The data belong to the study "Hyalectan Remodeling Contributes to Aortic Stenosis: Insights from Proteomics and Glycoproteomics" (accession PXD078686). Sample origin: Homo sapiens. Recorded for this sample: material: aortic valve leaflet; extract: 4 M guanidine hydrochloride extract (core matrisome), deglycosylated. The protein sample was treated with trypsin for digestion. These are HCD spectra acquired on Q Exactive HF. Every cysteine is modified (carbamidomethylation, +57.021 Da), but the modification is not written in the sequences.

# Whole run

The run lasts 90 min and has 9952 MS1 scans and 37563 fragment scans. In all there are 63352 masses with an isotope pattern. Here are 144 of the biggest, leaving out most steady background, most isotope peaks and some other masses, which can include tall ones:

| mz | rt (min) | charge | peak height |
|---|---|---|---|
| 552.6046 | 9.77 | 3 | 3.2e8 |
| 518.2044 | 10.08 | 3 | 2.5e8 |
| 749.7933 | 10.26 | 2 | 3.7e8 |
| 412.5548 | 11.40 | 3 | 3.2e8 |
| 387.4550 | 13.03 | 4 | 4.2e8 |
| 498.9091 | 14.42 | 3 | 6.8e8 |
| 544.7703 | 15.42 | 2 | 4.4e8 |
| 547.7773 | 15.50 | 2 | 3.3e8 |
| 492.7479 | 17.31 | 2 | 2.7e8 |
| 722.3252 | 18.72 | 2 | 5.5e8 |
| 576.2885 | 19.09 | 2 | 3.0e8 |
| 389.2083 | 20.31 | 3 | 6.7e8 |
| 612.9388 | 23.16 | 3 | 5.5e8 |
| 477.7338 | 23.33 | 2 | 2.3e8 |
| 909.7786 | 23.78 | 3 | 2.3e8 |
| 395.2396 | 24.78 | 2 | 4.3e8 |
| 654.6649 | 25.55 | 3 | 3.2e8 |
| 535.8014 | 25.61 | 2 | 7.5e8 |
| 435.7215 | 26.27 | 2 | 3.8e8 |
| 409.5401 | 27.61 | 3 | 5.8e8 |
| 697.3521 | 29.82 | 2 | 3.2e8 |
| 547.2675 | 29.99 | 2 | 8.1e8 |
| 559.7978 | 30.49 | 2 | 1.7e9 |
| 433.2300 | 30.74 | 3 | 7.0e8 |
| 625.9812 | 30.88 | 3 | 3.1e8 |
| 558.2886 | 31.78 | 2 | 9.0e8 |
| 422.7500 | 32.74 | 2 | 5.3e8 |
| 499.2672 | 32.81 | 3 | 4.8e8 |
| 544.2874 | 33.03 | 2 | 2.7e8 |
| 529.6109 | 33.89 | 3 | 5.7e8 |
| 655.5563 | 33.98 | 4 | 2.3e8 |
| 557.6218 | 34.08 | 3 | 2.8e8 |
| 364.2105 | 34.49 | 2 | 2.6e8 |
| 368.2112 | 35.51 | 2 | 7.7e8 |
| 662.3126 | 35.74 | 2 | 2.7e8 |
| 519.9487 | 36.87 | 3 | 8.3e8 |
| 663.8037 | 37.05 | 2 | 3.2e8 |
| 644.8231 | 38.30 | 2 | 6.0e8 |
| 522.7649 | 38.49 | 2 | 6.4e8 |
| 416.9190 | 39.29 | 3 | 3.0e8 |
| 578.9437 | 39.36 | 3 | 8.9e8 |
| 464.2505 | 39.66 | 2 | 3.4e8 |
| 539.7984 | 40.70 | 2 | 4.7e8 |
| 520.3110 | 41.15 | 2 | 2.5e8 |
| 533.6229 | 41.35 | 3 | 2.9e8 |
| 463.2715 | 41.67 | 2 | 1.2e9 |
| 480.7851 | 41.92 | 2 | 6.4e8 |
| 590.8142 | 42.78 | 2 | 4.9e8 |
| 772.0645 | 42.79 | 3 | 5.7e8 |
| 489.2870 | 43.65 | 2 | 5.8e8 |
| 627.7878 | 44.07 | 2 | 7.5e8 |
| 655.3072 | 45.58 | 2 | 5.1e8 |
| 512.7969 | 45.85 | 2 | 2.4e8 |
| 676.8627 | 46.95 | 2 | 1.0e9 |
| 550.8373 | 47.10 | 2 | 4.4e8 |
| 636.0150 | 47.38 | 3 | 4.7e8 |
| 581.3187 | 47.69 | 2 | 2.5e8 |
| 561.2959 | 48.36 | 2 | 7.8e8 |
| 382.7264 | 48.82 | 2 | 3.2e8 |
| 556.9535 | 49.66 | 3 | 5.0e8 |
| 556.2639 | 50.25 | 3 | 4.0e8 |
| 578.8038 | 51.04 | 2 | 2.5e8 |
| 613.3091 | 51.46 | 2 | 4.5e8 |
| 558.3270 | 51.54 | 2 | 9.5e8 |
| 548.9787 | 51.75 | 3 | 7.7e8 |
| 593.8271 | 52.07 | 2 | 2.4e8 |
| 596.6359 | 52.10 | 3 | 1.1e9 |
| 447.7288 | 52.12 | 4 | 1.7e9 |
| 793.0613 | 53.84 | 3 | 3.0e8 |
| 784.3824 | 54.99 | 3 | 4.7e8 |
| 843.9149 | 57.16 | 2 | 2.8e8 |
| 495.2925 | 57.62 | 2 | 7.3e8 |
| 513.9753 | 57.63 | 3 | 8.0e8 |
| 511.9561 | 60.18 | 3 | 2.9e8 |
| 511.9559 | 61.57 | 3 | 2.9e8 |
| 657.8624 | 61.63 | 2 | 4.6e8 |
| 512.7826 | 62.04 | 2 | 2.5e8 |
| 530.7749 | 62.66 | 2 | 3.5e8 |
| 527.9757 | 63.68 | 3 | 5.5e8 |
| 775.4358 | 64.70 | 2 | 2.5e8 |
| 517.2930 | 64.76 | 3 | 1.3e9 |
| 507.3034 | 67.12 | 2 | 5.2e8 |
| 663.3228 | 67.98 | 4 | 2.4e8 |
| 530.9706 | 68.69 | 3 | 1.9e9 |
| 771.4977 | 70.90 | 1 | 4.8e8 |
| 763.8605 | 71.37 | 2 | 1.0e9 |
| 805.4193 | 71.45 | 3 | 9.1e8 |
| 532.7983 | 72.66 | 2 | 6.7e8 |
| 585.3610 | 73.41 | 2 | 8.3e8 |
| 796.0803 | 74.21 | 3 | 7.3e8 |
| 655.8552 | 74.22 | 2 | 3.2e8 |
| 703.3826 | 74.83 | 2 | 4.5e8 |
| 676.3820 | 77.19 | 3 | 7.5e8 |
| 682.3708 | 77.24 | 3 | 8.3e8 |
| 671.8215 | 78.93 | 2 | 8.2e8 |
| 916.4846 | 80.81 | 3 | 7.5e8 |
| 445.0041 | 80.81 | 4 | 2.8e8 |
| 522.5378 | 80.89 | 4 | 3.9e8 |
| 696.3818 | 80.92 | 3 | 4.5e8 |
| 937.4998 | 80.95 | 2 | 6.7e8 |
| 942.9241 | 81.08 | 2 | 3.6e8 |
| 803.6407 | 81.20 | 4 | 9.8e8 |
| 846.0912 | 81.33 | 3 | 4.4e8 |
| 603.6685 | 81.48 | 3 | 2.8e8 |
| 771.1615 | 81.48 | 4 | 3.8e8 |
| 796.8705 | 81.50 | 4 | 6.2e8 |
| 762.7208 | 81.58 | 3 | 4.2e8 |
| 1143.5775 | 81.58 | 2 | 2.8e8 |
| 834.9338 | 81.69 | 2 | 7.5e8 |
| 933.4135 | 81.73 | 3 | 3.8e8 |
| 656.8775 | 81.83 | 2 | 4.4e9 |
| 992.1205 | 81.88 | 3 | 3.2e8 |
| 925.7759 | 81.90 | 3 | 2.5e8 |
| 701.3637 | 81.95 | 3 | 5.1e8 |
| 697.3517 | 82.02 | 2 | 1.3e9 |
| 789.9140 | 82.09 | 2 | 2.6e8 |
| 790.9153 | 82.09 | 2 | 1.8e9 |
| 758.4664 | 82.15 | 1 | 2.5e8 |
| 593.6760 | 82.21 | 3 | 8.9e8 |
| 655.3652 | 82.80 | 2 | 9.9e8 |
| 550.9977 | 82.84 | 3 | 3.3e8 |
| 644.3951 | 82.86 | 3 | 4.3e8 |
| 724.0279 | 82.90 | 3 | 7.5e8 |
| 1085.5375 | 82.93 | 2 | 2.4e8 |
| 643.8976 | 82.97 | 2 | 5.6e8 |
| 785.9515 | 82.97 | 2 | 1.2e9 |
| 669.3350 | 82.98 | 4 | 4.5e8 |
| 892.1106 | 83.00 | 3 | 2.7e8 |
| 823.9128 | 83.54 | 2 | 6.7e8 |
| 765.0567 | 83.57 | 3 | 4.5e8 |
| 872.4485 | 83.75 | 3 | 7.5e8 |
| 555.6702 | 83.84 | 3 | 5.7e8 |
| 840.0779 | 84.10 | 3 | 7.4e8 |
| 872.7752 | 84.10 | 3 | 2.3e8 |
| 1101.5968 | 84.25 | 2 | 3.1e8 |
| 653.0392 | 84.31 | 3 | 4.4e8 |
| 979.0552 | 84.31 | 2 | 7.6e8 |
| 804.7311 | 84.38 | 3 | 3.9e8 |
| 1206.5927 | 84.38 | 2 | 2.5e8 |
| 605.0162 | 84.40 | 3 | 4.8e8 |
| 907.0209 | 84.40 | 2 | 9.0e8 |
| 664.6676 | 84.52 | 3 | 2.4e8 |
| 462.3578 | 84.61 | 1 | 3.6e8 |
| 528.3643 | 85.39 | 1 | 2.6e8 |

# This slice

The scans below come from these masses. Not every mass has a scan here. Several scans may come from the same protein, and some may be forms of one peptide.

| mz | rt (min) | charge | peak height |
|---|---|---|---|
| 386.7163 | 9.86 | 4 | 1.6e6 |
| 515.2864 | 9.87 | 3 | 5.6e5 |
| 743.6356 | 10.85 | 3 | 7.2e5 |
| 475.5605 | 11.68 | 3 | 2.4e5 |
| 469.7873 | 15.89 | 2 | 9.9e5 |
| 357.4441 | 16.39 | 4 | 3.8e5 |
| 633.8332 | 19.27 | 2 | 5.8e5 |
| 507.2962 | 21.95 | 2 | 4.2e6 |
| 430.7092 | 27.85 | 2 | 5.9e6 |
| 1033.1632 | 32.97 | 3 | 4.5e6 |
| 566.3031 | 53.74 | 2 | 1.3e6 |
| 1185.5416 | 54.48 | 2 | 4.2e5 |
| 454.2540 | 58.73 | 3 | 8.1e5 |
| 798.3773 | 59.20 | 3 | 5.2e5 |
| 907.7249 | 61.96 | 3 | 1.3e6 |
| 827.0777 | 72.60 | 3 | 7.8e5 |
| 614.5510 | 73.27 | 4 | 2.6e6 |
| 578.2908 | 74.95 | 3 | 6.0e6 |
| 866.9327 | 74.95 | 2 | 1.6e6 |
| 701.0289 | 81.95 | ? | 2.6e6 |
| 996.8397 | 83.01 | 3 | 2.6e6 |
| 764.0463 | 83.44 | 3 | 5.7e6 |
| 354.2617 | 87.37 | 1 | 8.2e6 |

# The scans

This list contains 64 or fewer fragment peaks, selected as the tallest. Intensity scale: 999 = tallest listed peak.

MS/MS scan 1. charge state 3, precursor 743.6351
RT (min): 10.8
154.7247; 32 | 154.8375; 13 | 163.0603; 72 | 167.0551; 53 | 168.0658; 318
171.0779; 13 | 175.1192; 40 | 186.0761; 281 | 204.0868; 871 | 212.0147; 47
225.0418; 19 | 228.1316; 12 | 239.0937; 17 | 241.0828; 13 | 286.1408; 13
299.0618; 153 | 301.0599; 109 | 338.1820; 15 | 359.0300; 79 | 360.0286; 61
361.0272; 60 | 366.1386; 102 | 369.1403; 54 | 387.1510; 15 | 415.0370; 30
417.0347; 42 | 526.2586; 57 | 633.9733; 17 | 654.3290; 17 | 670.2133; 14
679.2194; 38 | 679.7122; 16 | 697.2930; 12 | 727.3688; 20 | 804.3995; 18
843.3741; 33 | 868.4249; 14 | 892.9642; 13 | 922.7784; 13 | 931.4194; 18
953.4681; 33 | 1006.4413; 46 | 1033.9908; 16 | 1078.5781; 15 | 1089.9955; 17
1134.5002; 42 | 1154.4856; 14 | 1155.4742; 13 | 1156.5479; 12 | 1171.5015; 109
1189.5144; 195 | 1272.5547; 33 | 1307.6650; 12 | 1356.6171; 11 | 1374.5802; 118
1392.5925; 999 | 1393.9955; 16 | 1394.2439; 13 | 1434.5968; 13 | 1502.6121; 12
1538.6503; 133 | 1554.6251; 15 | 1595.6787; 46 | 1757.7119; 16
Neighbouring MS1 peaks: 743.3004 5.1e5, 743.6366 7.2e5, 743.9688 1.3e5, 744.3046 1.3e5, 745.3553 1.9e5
ID: EEQYN(+1038.38)STYR picked at isotope +1 (high)
Peak assignments: 175.1192: y1, 338.1820: y2, 526.2586: y4, 931.4194: y7, 387.1510: b3, 241.0828: b2-18, 369.1403: b3-18, 168.0658: HexNAc-2H2O, 186.0761: HexNAc-H2O, 204.0868: HexNAc, 366.1386: HexHexNAc, 1189.5144: Y0, 1392.5925: Y1, 1538.6503: Y1+Fuc, 1595.6787: Y2, 1757.7119: Y3

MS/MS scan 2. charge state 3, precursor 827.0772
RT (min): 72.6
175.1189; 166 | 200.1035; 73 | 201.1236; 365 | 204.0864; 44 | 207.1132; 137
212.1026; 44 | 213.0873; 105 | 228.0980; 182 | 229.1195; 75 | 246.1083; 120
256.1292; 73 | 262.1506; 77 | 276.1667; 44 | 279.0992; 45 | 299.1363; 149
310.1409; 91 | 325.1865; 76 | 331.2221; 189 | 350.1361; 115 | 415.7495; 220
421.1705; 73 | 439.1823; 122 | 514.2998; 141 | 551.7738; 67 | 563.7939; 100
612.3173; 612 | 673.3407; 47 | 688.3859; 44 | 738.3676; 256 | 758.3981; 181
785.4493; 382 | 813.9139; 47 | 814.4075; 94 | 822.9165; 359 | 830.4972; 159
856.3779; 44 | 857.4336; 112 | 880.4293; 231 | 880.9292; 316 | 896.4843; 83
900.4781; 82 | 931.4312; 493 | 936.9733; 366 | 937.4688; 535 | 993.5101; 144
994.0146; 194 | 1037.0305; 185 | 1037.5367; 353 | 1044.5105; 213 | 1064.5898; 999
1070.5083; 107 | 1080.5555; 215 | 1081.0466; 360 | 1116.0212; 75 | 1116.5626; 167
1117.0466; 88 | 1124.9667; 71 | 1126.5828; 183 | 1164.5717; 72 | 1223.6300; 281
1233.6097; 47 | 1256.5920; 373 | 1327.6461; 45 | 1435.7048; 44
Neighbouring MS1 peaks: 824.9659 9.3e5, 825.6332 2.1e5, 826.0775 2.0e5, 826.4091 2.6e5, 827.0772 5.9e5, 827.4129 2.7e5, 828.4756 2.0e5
ID: GRSELCLDLPDPPEDPVALETR (high)
Peak assignments: 175.1189: y1, 276.1667: y2, 785.4493: y7, 900.4781: y8, 1126.5828: y10, 563.7939: y10^2+, 1223.6300: y11, 612.3173: y11^2+, 1435.7048: y13, 931.4312: b8, 1044.5105: b9, 1256.5920: b11, 310.1409: int(PDP), 439.1823: int(DPPE)

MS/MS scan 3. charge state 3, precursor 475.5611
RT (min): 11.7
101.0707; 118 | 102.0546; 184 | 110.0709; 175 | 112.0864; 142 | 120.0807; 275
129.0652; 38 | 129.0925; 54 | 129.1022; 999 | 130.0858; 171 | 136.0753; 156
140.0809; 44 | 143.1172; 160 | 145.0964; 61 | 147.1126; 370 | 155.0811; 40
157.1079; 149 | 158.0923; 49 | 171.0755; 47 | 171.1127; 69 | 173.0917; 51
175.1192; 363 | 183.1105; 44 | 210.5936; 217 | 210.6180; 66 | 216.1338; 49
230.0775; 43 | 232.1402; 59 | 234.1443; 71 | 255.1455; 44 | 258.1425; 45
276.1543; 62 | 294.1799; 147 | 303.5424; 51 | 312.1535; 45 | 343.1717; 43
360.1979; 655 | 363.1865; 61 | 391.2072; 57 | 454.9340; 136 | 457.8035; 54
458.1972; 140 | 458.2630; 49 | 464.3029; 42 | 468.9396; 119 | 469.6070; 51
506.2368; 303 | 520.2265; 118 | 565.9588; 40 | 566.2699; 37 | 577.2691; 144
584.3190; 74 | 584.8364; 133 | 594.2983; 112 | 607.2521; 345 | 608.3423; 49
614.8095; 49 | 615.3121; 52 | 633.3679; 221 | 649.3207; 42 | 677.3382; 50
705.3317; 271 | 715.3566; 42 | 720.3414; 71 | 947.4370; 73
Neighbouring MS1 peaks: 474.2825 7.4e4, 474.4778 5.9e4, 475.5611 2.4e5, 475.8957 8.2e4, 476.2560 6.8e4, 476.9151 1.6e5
ID: RYADAQLSCQGR (very high)
Peak assignments: 175.1192: y1, 232.1402: y2, 360.1979: y3, 520.2265: y4, 607.2521: y5, 720.3414: y6, 391.2072: b3, 506.2368: b4, 577.2691: b5, 705.3317: b6, 157.1079: y1-18, 158.0923: y1-17, 343.1717: y3-17, 677.3382: a6, 101.0707: Q immonium, 112.0864: R-17 immonium, 136.0753: Y immonium

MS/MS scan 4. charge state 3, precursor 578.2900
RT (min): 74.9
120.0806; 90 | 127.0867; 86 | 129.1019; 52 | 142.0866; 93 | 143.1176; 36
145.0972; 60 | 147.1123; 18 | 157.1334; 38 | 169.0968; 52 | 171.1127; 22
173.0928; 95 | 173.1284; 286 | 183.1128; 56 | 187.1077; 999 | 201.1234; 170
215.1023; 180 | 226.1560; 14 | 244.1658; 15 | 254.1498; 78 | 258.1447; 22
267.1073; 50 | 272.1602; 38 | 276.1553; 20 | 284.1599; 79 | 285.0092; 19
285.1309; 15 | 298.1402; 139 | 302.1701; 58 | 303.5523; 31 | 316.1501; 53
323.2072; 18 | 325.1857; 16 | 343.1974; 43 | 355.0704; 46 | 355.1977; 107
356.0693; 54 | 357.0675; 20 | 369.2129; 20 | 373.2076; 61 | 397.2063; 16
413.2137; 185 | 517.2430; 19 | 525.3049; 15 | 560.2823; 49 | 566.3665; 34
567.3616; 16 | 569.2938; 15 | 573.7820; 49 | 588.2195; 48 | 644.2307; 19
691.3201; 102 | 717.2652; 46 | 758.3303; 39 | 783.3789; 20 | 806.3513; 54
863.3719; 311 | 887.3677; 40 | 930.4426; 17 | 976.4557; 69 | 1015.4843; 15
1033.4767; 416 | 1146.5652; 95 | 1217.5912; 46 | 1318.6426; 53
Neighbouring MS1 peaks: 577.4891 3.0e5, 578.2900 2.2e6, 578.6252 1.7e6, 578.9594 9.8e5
ID: DVTVTAIGIGDMFHEK (very high)
Peak assignments: 147.1123: y1, 276.1553: y2, 413.2137: y3, 560.2823: y4, 691.3201: y5, 806.3513: y6, 863.3719: y7, 976.4557: y8, 1033.4767: y9, 517.2430: y9^2+, 1146.5652: y10, 573.7820: y10^2+, 1217.5912: y11, 1318.6426: y12, 215.1023: b2, 316.1501: b3, 129.1019: y1-18, 258.1447: y2-18, 298.1402: b3-18, 397.2063: b4-18, 569.2938: b6-18, 187.1077: a2, 143.1176: int(IG-28), 145.0972: int(TA-28), 171.1127: int(IG), 173.0928: int(TA), 173.1284: int(VT-28), 183.1128: int(VT-18), 201.1234: int(VT), 254.1498: int(VTA-18), 267.1073: int(HE), 272.1602: int(VTA), 284.1599: int(TVT-18), 302.1701: int(TVT), 343.1974: int(TAIG), 373.2076: int(TVTA), 120.0806: F immonium

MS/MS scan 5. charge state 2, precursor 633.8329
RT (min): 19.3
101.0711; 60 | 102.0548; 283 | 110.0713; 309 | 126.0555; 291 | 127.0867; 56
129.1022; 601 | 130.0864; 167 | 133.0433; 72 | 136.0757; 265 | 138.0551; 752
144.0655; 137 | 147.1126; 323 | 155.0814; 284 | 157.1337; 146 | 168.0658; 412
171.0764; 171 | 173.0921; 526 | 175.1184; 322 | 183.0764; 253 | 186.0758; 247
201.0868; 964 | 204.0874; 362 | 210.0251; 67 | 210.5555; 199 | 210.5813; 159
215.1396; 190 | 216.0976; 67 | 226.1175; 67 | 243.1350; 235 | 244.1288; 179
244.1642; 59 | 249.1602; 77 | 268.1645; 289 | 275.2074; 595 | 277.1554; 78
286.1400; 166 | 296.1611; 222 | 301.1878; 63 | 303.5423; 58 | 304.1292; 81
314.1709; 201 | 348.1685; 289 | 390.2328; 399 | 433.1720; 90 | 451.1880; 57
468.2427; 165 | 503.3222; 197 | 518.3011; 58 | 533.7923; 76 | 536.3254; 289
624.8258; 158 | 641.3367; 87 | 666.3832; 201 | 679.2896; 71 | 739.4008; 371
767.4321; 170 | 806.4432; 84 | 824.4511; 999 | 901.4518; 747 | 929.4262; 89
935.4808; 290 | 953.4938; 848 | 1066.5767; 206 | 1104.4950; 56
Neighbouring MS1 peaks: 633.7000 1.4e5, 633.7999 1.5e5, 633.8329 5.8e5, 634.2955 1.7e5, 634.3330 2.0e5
ID: EAIEGTYIDKK (very high)
Peak assignments: 147.1126: y1, 275.2074: y2, 390.2328: y3, 503.3222: y4, 666.3832: y5, 767.4321: y6, 824.4511: y7, 953.4938: y8, 1066.5767: y9, 533.7923: y9^2+, 201.0868: b2, 314.1709: b3, 129.1022: y1-18, 130.0864: y1-17, 806.4432: y7-18, 935.4808: y8-18, 468.2427: y8-18^2+, 183.0764: b2-18, 296.1611: b3-18, 102.0548: a1, 173.0921: a2, 624.8258: parent-18^2+, 215.1396: int(IE-28), 243.1350: int(IE), 244.1288: int(DK), 249.1602: int(YI-28), 277.1554: int(YI), 136.0757: Y immonium

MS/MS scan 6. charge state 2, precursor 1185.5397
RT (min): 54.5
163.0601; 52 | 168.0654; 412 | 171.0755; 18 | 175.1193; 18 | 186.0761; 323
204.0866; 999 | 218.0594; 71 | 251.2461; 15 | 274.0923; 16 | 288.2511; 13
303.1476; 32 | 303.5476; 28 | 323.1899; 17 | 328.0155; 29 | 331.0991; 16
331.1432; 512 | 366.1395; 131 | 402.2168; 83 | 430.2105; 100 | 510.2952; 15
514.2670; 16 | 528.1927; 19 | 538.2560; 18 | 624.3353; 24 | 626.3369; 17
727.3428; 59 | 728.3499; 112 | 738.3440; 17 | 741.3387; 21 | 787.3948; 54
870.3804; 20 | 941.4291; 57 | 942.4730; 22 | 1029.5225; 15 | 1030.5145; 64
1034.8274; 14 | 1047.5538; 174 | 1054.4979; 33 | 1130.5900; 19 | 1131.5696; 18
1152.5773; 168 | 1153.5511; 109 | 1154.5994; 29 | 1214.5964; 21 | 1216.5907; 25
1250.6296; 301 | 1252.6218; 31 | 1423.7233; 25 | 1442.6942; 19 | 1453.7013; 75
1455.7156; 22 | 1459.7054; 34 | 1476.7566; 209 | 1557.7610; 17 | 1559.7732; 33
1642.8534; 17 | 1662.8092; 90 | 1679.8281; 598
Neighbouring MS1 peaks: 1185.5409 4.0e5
ID: CGLVPVLAENYN(+892.32)K picked at isotope +1 (high)
Peak assignments: 538.2560: y4, 738.3440: y6, 1047.5538: y9, 218.0594: b2, 331.1432: b3, 430.2105: b4, 626.3369: b6, 1216.5907: b11, 1029.5225: y9-18, 1030.5145: y9-17, 303.1476: a3, 402.2168: a4, 168.0654: HexNAc-2H2O, 186.0761: HexNAc-H2O, 204.0866: HexNAc, 366.1395: HexHexNAc, 528.1927: Hex2HexNAc, 1476.7566: Y0, 1679.8281: Y1, 510.2952: int(PVLAE), 624.3353: int(PVLAEN)

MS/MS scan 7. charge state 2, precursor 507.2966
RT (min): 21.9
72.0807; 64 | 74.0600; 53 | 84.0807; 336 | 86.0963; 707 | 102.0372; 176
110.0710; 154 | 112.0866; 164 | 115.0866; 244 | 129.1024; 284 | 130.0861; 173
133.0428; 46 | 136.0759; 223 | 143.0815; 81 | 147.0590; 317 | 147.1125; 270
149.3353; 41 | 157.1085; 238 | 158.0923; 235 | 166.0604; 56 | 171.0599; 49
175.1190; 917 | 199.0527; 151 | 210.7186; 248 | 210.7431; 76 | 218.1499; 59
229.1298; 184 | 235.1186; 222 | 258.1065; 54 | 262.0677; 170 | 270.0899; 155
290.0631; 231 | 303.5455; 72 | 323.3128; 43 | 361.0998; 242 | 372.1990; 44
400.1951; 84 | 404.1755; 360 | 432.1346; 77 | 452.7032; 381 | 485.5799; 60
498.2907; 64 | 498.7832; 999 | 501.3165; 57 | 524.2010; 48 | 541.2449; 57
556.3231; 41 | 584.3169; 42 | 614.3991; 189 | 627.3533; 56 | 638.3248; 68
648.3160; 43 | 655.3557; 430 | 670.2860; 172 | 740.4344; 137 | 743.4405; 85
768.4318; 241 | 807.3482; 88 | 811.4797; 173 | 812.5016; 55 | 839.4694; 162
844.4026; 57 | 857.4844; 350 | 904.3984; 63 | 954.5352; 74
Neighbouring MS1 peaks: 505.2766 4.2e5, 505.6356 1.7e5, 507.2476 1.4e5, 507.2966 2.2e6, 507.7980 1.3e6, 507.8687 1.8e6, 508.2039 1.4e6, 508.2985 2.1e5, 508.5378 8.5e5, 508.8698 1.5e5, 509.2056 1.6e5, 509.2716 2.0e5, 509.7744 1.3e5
ID: RNELAALAR (very high)
Peak assignments: 175.1190: y1, 501.3165: y5, 614.3991: y6, 743.4405: y7, 857.4844: y8, 400.1951: b3, 584.3169: b5, 655.3557: b6, 768.4318: b7, 839.4694: b8, 157.1085: y1-18, 158.0923: y1-17, 229.1298: y2-17, 638.3248: b6-17, 372.1990: a3, 556.3231: a5, 627.3533: a6, 811.4797: a8, 498.2907: parent-18^2+, 498.7832: parent-17^2+, 115.0866: int(AA-28), 143.0815: int(AA), 86.0963: L/I immonium, 112.0866: R-17 immonium

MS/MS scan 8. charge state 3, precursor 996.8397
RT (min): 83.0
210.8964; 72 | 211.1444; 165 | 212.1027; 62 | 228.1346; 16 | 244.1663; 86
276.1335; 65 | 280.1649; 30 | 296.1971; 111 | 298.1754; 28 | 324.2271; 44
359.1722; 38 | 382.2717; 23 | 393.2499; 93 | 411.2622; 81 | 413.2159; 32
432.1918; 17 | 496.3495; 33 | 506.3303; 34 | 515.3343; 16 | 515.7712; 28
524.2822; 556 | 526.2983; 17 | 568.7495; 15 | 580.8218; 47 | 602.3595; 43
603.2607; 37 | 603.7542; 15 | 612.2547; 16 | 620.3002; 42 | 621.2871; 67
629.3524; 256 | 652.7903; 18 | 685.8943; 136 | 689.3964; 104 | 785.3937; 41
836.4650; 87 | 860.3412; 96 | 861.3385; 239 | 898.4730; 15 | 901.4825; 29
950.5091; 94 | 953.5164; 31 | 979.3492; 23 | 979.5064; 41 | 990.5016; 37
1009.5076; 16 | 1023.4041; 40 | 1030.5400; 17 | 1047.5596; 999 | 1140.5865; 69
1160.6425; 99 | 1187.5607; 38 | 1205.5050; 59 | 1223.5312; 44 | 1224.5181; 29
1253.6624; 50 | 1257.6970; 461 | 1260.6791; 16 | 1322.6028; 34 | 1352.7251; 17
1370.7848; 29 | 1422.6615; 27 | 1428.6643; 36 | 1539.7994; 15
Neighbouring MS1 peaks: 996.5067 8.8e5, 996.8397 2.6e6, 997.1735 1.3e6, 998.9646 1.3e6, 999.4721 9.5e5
ID: NLQGISSFRRGTFTDCALANMTEQIR picked at isotope +2 (low)
Peak assignments: 1187.5607: y20^2+, 228.1346: b2, 413.2159: b4, 526.2983: b5, 990.5016: parent-17^3+

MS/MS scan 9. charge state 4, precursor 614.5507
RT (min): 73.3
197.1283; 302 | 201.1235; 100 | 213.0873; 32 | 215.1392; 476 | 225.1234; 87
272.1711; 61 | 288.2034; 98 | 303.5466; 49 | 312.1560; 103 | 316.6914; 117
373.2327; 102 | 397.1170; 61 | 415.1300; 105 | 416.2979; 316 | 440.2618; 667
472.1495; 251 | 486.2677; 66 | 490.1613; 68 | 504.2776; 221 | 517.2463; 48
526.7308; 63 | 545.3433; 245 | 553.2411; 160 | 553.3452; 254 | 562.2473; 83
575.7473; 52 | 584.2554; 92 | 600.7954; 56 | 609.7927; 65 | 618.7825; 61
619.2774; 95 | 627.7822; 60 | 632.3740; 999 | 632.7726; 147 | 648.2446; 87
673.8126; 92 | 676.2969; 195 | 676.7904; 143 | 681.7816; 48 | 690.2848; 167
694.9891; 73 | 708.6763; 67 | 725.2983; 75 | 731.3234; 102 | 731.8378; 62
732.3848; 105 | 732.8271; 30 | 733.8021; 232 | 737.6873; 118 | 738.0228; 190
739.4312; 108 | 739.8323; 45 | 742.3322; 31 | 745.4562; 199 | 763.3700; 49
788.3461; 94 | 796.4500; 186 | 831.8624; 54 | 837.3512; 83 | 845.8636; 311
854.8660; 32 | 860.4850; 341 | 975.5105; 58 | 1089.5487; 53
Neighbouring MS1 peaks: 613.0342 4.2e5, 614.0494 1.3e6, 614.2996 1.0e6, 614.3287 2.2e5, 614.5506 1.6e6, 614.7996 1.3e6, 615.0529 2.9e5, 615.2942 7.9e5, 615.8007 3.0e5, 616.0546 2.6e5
ID: ITENIGCVMTGMTADSRSQVQR picked at isotope +1 (very low)
Peak assignments: 860.4850: y7, 975.5105: y8, 215.1392: b2, 788.3461: b7, 197.1283: b2-18, 609.7927: parent-18^4+

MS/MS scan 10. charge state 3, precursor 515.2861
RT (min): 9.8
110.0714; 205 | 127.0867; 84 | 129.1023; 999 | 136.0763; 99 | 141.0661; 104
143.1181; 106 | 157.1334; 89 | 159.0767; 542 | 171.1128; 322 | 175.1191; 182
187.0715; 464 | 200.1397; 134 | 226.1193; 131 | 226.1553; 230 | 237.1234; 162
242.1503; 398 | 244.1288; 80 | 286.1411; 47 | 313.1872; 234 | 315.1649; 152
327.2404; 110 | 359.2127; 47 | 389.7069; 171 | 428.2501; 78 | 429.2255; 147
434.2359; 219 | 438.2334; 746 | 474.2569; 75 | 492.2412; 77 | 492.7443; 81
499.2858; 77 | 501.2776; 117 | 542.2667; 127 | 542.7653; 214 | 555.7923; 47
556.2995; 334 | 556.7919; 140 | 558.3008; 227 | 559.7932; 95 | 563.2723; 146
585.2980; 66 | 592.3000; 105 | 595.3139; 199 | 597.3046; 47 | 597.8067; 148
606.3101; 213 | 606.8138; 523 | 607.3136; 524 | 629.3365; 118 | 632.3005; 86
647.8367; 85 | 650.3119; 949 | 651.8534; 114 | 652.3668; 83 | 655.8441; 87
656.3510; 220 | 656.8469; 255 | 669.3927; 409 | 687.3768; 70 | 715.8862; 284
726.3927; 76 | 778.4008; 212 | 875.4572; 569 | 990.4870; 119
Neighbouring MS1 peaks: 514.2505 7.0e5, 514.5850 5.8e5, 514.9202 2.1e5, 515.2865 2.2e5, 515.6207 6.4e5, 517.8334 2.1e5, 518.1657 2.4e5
ID: LGAIAKDPKSETGTR (very high)
Peak assignments: 175.1191: y1, 434.2359: y4, 563.2723: y5, 650.3119: y6, 778.4008: y7, 389.7069: y7^2+, 875.4572: y8, 438.2334: y8^2+, 990.4870: y9, 559.7932: y10^2+, 595.3139: y11^2+, 651.8534: y12^2+, 687.3768: y13^2+, 715.8862: y14^2+, 171.1128: b2, 242.1503: b3, 669.3927: b7, 632.3005: y6-18, 429.2255: y8-18^2+, 652.3668: b7-17, 143.1181: a2, 141.0661: int(TG-18), 159.0767: int(TG), 200.1397: int(AK), 226.1553: int(PK), 244.1288: int(KD), 313.1872: int(PKS), 315.1649: int(AKD), 428.2501: int(IAKD)

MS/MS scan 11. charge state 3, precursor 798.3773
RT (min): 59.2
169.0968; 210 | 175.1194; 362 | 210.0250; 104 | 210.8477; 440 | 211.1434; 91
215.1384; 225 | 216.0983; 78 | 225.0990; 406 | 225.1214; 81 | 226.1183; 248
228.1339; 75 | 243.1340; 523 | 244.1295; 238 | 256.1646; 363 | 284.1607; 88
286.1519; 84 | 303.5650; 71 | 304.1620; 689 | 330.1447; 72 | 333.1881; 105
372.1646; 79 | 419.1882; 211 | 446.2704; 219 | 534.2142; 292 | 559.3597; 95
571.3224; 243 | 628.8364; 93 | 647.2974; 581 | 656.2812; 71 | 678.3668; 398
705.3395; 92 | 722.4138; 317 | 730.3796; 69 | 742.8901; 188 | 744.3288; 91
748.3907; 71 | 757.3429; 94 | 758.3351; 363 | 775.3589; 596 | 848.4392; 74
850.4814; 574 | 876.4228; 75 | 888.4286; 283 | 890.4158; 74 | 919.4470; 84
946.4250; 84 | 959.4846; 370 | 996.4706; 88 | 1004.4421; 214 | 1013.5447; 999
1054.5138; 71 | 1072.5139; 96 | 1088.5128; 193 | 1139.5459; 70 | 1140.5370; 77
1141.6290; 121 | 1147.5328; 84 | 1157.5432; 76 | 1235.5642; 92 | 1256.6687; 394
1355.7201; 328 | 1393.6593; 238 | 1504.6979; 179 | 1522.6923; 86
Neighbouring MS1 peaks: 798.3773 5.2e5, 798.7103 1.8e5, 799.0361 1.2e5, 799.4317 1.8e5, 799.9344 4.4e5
ID: VGVVQ(+0.98)YSHEGTFEAIQLDDER (low); alternatively VGVVQYSHEGTFEAIQLDDER picked at isotope +1 (low)
The 1 Da shift has two readings: isotope or deamidation.
Peak assignments under the best match: 175.1194: y1, 304.1620: y2, 419.1882: y3, 534.2142: y4, 647.2974: y5, 775.3589: y6, 888.4286: y7, 959.4846: y8, 1088.5128: y9, 1393.6593: y12, 1522.6923: y13, 1147.5328: y20^2+, 256.1646: b3, 286.1519: y2-18, 757.3429: y6-18, 758.3351: y6-17, 1504.6979: y13-18, 946.4250: y16-18^2+, 1140.5370: b11-18

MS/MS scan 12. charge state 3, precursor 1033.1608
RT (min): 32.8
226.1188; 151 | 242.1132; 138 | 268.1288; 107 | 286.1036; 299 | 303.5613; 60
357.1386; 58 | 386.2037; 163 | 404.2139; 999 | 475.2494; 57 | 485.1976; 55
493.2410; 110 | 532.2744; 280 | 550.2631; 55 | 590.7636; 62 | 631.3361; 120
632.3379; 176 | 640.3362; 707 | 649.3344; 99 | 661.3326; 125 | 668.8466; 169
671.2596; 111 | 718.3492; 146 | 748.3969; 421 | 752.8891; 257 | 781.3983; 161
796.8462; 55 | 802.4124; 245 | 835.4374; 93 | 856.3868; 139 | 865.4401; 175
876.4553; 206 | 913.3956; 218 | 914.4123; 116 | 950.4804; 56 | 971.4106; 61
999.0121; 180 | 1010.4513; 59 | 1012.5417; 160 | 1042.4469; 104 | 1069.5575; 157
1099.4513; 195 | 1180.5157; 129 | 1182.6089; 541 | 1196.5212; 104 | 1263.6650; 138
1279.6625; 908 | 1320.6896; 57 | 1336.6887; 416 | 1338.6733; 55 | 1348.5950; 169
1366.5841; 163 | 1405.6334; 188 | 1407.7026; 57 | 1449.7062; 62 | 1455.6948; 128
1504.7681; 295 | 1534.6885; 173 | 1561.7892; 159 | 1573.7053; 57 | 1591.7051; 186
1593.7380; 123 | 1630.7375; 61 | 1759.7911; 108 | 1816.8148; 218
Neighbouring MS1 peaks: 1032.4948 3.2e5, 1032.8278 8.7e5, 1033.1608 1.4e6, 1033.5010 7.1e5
ID: no peptide assigned

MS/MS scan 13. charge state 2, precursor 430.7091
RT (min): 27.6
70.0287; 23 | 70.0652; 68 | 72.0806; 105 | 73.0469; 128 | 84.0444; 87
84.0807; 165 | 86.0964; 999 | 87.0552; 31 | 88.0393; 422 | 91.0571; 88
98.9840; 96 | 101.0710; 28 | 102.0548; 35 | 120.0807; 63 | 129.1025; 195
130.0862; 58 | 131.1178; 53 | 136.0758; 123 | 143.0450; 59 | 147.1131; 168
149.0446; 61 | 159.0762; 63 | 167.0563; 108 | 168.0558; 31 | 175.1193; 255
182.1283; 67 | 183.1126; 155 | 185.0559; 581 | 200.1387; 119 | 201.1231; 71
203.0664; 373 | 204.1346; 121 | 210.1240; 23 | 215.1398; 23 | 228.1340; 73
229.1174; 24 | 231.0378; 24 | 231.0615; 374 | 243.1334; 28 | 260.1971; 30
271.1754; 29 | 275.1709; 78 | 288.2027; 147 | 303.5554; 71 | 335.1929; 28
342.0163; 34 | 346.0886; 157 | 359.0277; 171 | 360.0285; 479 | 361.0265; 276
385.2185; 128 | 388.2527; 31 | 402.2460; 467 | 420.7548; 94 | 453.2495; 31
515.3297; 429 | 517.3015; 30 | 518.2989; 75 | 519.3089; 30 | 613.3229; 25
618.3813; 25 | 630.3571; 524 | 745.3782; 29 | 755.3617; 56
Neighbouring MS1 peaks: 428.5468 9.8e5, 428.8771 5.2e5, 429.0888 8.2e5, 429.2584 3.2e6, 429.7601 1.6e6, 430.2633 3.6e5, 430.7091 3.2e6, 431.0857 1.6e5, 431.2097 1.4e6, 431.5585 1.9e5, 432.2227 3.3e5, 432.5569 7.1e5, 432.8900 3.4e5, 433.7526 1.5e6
ID: DDDLNLR (very high)
Peak assignments: 175.1193: y1, 288.2027: y2, 402.2460: y3, 515.3297: y4, 630.3571: y5, 745.3782: y6, 231.0615: b2, 346.0886: b3, 271.1754: y2-17, 385.2185: y3-17, 88.0393: a1, 203.0664: a2, 200.1387: int(LN-28), 201.1231: int(DL-28), 228.1340: int(LN), 229.1174: int(DL), 86.0964: L/I immonium, 87.0552: N immonium

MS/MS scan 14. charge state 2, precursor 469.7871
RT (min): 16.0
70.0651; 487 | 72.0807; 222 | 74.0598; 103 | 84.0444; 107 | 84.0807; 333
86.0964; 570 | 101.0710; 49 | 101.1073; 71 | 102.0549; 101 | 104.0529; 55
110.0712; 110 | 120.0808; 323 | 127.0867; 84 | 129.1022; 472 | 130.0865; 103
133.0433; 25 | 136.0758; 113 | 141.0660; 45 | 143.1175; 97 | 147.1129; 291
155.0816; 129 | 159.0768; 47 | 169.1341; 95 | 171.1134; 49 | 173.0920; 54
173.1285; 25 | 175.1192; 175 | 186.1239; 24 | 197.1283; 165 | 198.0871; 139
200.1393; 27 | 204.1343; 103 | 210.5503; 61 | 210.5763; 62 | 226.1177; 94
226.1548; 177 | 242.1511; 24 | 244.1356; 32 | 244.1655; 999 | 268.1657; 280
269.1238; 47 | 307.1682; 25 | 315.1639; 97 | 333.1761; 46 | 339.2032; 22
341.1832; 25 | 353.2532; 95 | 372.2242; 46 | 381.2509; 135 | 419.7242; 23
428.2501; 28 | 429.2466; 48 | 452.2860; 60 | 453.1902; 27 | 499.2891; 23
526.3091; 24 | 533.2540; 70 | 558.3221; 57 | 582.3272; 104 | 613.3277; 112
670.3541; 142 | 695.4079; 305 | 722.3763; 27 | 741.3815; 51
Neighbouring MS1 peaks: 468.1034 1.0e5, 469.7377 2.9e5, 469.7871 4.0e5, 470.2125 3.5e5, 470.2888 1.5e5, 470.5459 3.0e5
ID: (+26.02)-LGAIAKDPK (high)
Peak assignments: 147.1129: y1, 244.1655: y2, 558.3221: y5, 197.1283: b2, 268.1657: b3, 381.2509: b4, 452.2860: b5, 695.4079: b7, 129.1022: y1-18, 130.0865: y1-17, 226.1548: y2-18, 341.1832: y3-18, 339.2032: b7-18^2+, 169.1341: a2, 353.2532: a4, 200.1393: int(AK), 242.1511: int(GAI), 315.1639: int(AKD), 428.2501: int(IAKD), 70.0651: P immonium, 84.0807: K-17 immonium, 86.0964: L/I immonium, 101.1073: K immonium

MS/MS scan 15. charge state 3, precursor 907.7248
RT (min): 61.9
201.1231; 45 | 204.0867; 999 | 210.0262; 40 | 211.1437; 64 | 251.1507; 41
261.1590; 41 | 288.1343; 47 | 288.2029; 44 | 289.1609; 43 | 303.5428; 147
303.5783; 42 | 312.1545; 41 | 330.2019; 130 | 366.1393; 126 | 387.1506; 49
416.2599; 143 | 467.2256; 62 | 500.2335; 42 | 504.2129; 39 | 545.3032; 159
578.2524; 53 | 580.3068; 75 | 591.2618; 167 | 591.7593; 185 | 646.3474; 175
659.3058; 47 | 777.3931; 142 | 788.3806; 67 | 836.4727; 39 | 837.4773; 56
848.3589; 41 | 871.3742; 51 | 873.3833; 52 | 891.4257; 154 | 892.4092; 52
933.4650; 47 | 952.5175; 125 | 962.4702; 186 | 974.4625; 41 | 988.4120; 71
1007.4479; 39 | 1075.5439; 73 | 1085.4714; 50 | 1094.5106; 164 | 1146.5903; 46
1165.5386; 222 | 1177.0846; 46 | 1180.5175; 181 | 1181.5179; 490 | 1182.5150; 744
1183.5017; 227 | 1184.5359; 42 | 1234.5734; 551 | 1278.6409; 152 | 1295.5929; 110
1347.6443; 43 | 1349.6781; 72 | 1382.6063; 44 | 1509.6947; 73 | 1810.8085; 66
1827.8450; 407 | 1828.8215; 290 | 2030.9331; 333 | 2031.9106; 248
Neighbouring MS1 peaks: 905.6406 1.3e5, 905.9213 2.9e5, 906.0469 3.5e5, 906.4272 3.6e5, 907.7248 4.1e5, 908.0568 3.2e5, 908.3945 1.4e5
ID: GTFTDCALAN(+892.32)MTEQIR picked at isotope +1 (high)
Peak assignments: 288.2029: y2, 416.2599: y3, 545.3032: y4, 646.3474: y5, 777.3931: y6, 891.4257: y7, 962.4702: y8, 1075.5439: y9, 1146.5903: y10, 288.1343: b3-18, 504.2129: b5-18, 848.3589: b8-18, 204.0867: HexNAc, 366.1393: HexHexNAc, 1827.8450: Y0, 2030.9331: Y1

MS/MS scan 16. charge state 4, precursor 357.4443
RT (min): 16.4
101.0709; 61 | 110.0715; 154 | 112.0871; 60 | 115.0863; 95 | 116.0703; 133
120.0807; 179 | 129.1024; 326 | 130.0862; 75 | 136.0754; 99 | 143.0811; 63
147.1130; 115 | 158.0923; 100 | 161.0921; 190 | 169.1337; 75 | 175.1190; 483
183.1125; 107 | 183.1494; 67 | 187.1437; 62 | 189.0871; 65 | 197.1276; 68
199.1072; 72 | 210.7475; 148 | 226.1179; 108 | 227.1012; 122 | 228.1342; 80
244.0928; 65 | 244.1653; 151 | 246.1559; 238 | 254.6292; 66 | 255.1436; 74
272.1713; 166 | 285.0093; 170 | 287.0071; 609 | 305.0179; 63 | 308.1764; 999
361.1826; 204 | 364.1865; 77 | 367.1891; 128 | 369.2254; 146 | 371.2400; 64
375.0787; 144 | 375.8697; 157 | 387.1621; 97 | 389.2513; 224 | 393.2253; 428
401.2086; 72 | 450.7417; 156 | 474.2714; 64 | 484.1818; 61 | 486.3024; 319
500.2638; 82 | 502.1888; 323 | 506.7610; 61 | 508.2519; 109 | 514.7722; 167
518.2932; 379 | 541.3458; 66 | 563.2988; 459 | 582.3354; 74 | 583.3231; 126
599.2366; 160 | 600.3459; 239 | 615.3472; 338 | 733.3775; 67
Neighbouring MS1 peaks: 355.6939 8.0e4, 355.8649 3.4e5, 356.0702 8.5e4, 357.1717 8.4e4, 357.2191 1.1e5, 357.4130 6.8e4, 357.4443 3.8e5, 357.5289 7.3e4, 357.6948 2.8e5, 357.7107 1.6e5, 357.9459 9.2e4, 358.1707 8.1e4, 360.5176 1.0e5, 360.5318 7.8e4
ID: ITSPQVHRDAFR (very high)
Peak assignments: 175.1190: y1, 393.2253: y3, 508.2519: y4, 254.6292: y4^2+, 401.2086: y6^2+, 450.7417: y7^2+, 514.7722: y8^2+, 563.2988: y9^2+, 375.8697: y9^3+, 158.0923: y1-17, 197.1276: b2-18, 187.1437: a2, 733.3775: int(PQVHRD), 101.0709: Q immonium, 110.0715: H immonium, 112.0871: R-17 immonium, 120.0807: F immonium

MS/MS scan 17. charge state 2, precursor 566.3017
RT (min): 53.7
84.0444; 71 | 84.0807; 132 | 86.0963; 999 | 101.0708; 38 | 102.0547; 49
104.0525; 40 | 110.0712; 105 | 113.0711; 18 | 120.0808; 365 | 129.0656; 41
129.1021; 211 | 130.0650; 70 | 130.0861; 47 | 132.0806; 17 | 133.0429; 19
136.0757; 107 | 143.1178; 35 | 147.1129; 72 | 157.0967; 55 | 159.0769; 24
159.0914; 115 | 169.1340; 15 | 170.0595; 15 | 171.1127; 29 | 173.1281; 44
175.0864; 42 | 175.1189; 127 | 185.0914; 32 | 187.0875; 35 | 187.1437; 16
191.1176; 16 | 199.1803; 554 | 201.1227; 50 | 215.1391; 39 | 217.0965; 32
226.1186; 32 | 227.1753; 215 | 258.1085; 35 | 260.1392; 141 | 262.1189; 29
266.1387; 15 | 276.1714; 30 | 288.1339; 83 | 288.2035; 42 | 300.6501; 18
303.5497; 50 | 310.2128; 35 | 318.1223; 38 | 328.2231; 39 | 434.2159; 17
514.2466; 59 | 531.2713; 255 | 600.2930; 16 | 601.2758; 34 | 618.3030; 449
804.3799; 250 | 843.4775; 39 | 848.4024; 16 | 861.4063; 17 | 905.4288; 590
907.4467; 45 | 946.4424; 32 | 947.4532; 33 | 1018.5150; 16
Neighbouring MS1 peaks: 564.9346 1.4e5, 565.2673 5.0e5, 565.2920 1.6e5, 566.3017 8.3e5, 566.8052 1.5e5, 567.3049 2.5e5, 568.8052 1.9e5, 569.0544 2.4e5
ID: LITWSPVCR (very high)
Peak assignments: 175.1189: y1, 434.2159: y3, 531.2713: y4, 266.1387: y4^2+, 618.3030: y5, 804.3799: y6, 905.4288: y7, 1018.5150: y8, 227.1753: b2, 328.2231: b3, 318.1223: y2-17, 514.2466: y4-17, 600.2930: y5-18, 601.2758: y5-17, 300.6501: y5-18^2+, 310.2128: b3-18, 199.1803: a2, 157.0967: int(SP-28), 185.0914: int(SP), 187.1437: int(IT-28), 215.1391: int(IT), 260.1392: int(TW-28), 288.1339: int(TW), 86.0963: L/I immonium, 133.0429: C(cam) immonium, 159.0914: W immonium

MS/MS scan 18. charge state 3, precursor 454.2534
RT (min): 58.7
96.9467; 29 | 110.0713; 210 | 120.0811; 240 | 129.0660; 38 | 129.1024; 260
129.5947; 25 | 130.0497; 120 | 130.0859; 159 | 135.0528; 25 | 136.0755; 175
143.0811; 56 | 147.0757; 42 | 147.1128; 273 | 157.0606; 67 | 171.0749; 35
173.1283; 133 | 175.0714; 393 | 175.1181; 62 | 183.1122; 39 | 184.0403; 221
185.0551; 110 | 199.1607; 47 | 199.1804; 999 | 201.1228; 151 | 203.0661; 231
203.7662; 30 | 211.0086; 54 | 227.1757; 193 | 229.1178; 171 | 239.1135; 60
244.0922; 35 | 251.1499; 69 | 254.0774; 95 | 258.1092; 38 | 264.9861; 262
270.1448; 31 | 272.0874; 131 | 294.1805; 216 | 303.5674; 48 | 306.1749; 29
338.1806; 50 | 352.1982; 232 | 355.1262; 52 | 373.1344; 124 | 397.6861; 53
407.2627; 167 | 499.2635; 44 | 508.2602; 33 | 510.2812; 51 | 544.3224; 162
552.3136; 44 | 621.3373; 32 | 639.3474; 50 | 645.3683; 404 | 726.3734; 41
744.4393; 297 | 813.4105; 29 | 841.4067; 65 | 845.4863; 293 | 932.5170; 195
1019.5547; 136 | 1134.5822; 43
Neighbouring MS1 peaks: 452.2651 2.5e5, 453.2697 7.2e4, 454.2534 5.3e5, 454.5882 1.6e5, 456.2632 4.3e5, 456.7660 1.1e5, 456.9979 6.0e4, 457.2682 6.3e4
ID: LLDSSTVTHLFK (very high)
Peak assignments: 147.1128: y1, 294.1805: y2, 407.2627: y3, 544.3224: y4, 645.3683: y5, 744.4393: y6, 845.4863: y7, 932.5170: y8, 1019.5547: y9, 510.2812: y9^2+, 1134.5822: y10, 227.1757: b2, 129.1024: y1-18, 130.0859: y1-17, 199.1804: a2, 147.0757: int(SS-28), 157.0606: int(SS-18), 173.1283: int(TV-28), 175.0714: int(SS), 183.1122: int(TV-18), 185.0551: int(DS-18), 201.1228: int(TV), 203.0661: int(DS), 229.1178: int(LD), 239.1135: int(TH), 251.1499: int(HL), 338.1806: int(VTH), 352.1982: int(THL), 499.2635: int(THLF), 110.0713: H immonium, 120.0811: F immonium

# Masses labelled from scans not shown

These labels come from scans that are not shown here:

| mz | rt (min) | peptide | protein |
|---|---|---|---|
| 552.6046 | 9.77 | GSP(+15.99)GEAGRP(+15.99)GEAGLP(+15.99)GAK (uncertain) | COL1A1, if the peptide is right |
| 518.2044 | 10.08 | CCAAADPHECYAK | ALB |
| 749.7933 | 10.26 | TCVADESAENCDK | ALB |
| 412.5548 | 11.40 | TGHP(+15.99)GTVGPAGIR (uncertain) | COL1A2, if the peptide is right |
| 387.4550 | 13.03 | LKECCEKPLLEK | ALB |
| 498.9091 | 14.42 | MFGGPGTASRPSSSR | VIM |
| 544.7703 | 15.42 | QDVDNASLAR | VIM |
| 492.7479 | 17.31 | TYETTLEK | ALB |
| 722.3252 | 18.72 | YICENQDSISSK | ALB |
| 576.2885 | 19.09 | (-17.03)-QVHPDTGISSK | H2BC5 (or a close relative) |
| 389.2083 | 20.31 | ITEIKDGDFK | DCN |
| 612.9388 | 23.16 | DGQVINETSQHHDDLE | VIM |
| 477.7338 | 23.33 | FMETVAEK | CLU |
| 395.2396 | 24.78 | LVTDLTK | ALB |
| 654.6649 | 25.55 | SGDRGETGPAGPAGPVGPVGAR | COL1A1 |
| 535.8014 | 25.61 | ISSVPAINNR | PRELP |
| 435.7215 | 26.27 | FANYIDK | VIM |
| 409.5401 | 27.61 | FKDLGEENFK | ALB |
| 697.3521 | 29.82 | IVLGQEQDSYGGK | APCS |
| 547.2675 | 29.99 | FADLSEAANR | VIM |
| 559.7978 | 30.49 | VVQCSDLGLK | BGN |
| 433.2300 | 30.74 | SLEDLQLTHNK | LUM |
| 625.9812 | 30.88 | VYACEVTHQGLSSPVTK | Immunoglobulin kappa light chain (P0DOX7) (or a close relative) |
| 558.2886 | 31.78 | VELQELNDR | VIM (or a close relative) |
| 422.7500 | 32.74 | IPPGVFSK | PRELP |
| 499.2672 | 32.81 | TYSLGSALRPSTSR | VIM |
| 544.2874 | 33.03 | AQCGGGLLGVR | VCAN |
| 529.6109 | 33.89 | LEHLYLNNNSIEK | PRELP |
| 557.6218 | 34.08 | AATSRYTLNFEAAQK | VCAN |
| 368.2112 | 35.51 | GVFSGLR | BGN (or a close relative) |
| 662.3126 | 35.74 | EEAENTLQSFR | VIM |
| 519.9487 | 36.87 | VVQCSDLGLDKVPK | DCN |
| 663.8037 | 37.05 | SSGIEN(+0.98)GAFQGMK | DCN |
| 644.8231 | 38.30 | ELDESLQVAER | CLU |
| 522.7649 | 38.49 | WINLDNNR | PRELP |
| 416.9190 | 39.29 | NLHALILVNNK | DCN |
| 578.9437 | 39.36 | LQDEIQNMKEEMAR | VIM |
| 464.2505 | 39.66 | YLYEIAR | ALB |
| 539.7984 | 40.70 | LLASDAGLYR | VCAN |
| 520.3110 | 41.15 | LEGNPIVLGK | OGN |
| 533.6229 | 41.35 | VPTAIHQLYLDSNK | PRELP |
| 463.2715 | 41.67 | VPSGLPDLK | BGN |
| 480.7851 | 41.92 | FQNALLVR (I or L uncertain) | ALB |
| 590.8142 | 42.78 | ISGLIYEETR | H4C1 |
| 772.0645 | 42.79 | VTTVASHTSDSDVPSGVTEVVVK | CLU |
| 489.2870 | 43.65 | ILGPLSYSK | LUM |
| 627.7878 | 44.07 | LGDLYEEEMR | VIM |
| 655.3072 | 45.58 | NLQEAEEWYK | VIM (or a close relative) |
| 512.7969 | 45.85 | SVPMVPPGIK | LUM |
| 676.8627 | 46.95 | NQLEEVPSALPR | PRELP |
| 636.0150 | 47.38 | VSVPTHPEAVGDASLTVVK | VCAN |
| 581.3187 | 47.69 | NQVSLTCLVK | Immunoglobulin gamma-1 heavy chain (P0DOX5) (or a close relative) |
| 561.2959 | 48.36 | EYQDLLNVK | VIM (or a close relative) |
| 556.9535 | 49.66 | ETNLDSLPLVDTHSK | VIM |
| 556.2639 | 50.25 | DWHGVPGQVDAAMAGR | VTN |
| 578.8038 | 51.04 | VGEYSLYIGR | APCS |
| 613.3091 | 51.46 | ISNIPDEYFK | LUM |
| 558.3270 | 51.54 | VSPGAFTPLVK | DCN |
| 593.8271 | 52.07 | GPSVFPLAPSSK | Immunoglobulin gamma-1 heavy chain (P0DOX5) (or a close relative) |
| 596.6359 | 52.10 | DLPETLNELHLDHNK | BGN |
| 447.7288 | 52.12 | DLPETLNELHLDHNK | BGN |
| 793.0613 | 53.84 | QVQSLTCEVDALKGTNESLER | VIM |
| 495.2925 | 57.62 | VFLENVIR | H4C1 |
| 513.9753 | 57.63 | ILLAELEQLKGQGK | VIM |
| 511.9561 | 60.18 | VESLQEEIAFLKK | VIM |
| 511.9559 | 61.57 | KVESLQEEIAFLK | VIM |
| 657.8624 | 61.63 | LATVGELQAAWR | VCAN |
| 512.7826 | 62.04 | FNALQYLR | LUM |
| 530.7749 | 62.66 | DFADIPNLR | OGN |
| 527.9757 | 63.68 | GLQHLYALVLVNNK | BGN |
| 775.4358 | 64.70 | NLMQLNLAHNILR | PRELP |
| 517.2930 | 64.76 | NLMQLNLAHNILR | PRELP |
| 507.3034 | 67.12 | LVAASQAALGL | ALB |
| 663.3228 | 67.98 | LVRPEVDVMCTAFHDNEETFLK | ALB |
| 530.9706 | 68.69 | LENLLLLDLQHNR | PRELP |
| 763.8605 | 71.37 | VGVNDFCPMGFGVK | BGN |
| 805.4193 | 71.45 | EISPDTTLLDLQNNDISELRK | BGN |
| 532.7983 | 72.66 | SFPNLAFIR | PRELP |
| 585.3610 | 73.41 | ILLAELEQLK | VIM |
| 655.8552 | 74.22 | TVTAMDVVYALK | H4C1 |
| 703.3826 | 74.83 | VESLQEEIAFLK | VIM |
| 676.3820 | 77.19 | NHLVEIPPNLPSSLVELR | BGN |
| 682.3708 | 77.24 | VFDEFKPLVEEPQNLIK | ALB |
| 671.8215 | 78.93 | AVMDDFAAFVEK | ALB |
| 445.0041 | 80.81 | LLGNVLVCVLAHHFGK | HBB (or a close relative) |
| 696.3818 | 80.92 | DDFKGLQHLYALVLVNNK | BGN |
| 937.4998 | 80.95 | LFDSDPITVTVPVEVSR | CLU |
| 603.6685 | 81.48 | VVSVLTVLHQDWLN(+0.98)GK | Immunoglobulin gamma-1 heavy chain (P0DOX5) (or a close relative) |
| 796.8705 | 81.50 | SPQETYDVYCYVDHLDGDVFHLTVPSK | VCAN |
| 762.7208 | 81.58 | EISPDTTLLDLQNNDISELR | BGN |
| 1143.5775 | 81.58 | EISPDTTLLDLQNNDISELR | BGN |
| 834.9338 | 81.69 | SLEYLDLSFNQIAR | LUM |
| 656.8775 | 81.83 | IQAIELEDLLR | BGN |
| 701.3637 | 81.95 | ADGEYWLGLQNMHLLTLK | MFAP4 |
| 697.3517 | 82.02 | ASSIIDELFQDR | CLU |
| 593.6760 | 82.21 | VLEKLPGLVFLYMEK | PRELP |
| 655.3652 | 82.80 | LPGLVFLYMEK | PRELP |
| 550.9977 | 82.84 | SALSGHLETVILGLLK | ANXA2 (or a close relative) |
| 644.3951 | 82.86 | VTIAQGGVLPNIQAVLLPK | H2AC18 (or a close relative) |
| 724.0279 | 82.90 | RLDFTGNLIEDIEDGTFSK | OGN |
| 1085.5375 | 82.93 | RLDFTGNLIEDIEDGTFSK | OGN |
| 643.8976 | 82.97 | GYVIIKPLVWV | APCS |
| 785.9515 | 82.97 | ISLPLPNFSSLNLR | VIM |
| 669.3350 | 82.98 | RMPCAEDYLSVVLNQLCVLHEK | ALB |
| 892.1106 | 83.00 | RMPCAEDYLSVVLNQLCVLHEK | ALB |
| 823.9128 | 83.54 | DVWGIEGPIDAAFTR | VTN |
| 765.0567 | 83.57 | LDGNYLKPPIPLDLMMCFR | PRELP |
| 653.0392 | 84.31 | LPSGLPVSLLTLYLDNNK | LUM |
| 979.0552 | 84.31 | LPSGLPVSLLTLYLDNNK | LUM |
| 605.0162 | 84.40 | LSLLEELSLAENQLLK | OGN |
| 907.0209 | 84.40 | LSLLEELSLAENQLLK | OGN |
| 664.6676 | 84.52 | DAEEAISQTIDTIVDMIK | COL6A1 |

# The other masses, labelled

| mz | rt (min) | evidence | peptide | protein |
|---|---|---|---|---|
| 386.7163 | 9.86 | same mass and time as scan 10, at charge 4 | LGAIAKDPKSETGTR | COL6A2 |
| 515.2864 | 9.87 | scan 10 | LGAIAKDPKSETGTR | COL6A2 |
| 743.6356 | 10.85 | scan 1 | EEQYN(+1038.38)STYR picked at isotope +1 | Immunoglobulin gamma-1 heavy chain (P0DOX5) (or a close relative) |
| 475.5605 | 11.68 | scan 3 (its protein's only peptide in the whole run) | RYADAQLSCQGR | COLEC11 (rests on one peptide) |
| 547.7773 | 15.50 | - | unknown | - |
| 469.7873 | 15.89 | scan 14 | (+26.02)-LGAIAKDPK | COL6A2 |
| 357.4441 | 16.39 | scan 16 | ITSPQVHRDAFR | PODN |
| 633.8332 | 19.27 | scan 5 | EAIEGTYIDKK | RPS11 |
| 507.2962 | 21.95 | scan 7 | RNELAALAR | PODN |
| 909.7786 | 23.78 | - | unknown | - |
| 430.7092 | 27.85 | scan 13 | DDDLNLR | COL6A2 |
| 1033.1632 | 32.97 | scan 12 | unknown | - |
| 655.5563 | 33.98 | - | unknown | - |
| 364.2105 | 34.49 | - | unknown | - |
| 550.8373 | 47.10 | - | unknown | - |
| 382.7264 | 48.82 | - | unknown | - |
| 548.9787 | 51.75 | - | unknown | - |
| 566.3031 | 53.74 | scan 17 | LITWSPVCR | GPX1 |
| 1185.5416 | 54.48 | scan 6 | CGLVPVLAENYN(+892.32)K picked at isotope +1 | TF |
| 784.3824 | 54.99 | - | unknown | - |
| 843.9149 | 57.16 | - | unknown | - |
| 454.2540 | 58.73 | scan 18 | LLDSSTVTHLFK | PSMA6 |
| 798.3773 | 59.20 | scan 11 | VGVVQ(+0.98)YSHEGTFEAIQLDDER (uncertain) | COL6A2 |
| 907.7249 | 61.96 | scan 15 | GTFTDCALAN(+892.32)MTEQIR picked at isotope +1 | COL6A2 |
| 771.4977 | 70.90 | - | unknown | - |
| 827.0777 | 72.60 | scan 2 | GRSELCLDLPDPPEDPVALETR | KANK2 |
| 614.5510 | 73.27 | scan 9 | ITENIGCVMTGMTADSRSQVQR picked at isotope +1 (only a guess) | PSMA6, if the peptide is right |
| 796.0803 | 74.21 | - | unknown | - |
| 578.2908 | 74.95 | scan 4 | DVTVTAIGIGDMFHEK | COL6A2 |
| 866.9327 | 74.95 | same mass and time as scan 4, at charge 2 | DVTVTAIGIGDMFHEK | COL6A2 |
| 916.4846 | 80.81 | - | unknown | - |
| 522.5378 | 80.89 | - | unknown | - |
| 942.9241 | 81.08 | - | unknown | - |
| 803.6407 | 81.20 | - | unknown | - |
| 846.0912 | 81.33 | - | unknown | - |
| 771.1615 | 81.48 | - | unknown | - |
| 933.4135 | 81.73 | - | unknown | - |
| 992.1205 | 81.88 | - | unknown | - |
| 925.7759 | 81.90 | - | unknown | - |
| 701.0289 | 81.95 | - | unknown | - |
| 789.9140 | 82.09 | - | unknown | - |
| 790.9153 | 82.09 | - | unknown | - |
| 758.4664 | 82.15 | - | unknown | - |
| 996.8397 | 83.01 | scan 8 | NLQGISSFRRGTFTDCALANMTEQIR picked at isotope +2 (only a guess) | COL6A2, if the peptide is right |
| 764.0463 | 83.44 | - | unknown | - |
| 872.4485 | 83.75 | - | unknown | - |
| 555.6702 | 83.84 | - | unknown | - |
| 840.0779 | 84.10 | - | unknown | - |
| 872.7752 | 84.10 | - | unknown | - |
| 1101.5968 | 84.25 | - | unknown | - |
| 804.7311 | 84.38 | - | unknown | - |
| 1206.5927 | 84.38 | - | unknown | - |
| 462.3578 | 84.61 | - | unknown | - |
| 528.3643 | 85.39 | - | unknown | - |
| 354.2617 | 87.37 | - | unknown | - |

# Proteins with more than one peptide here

- Scans 4, 10, 11, 13, 14 and 15: 6 peptides of Collagen alpha-2(VI) chain (COL6A2, P12110). These scans cover residues 131-146, 645-680, 739-745 and 751-766 of its 1019 residues. Scan 8 may belong here too.
- Scans 7 and 16: 2 peptides of Podocan (PODN, Q7Z5L7). These scans cover residues 416-427 and 460-468 of its 613 residues.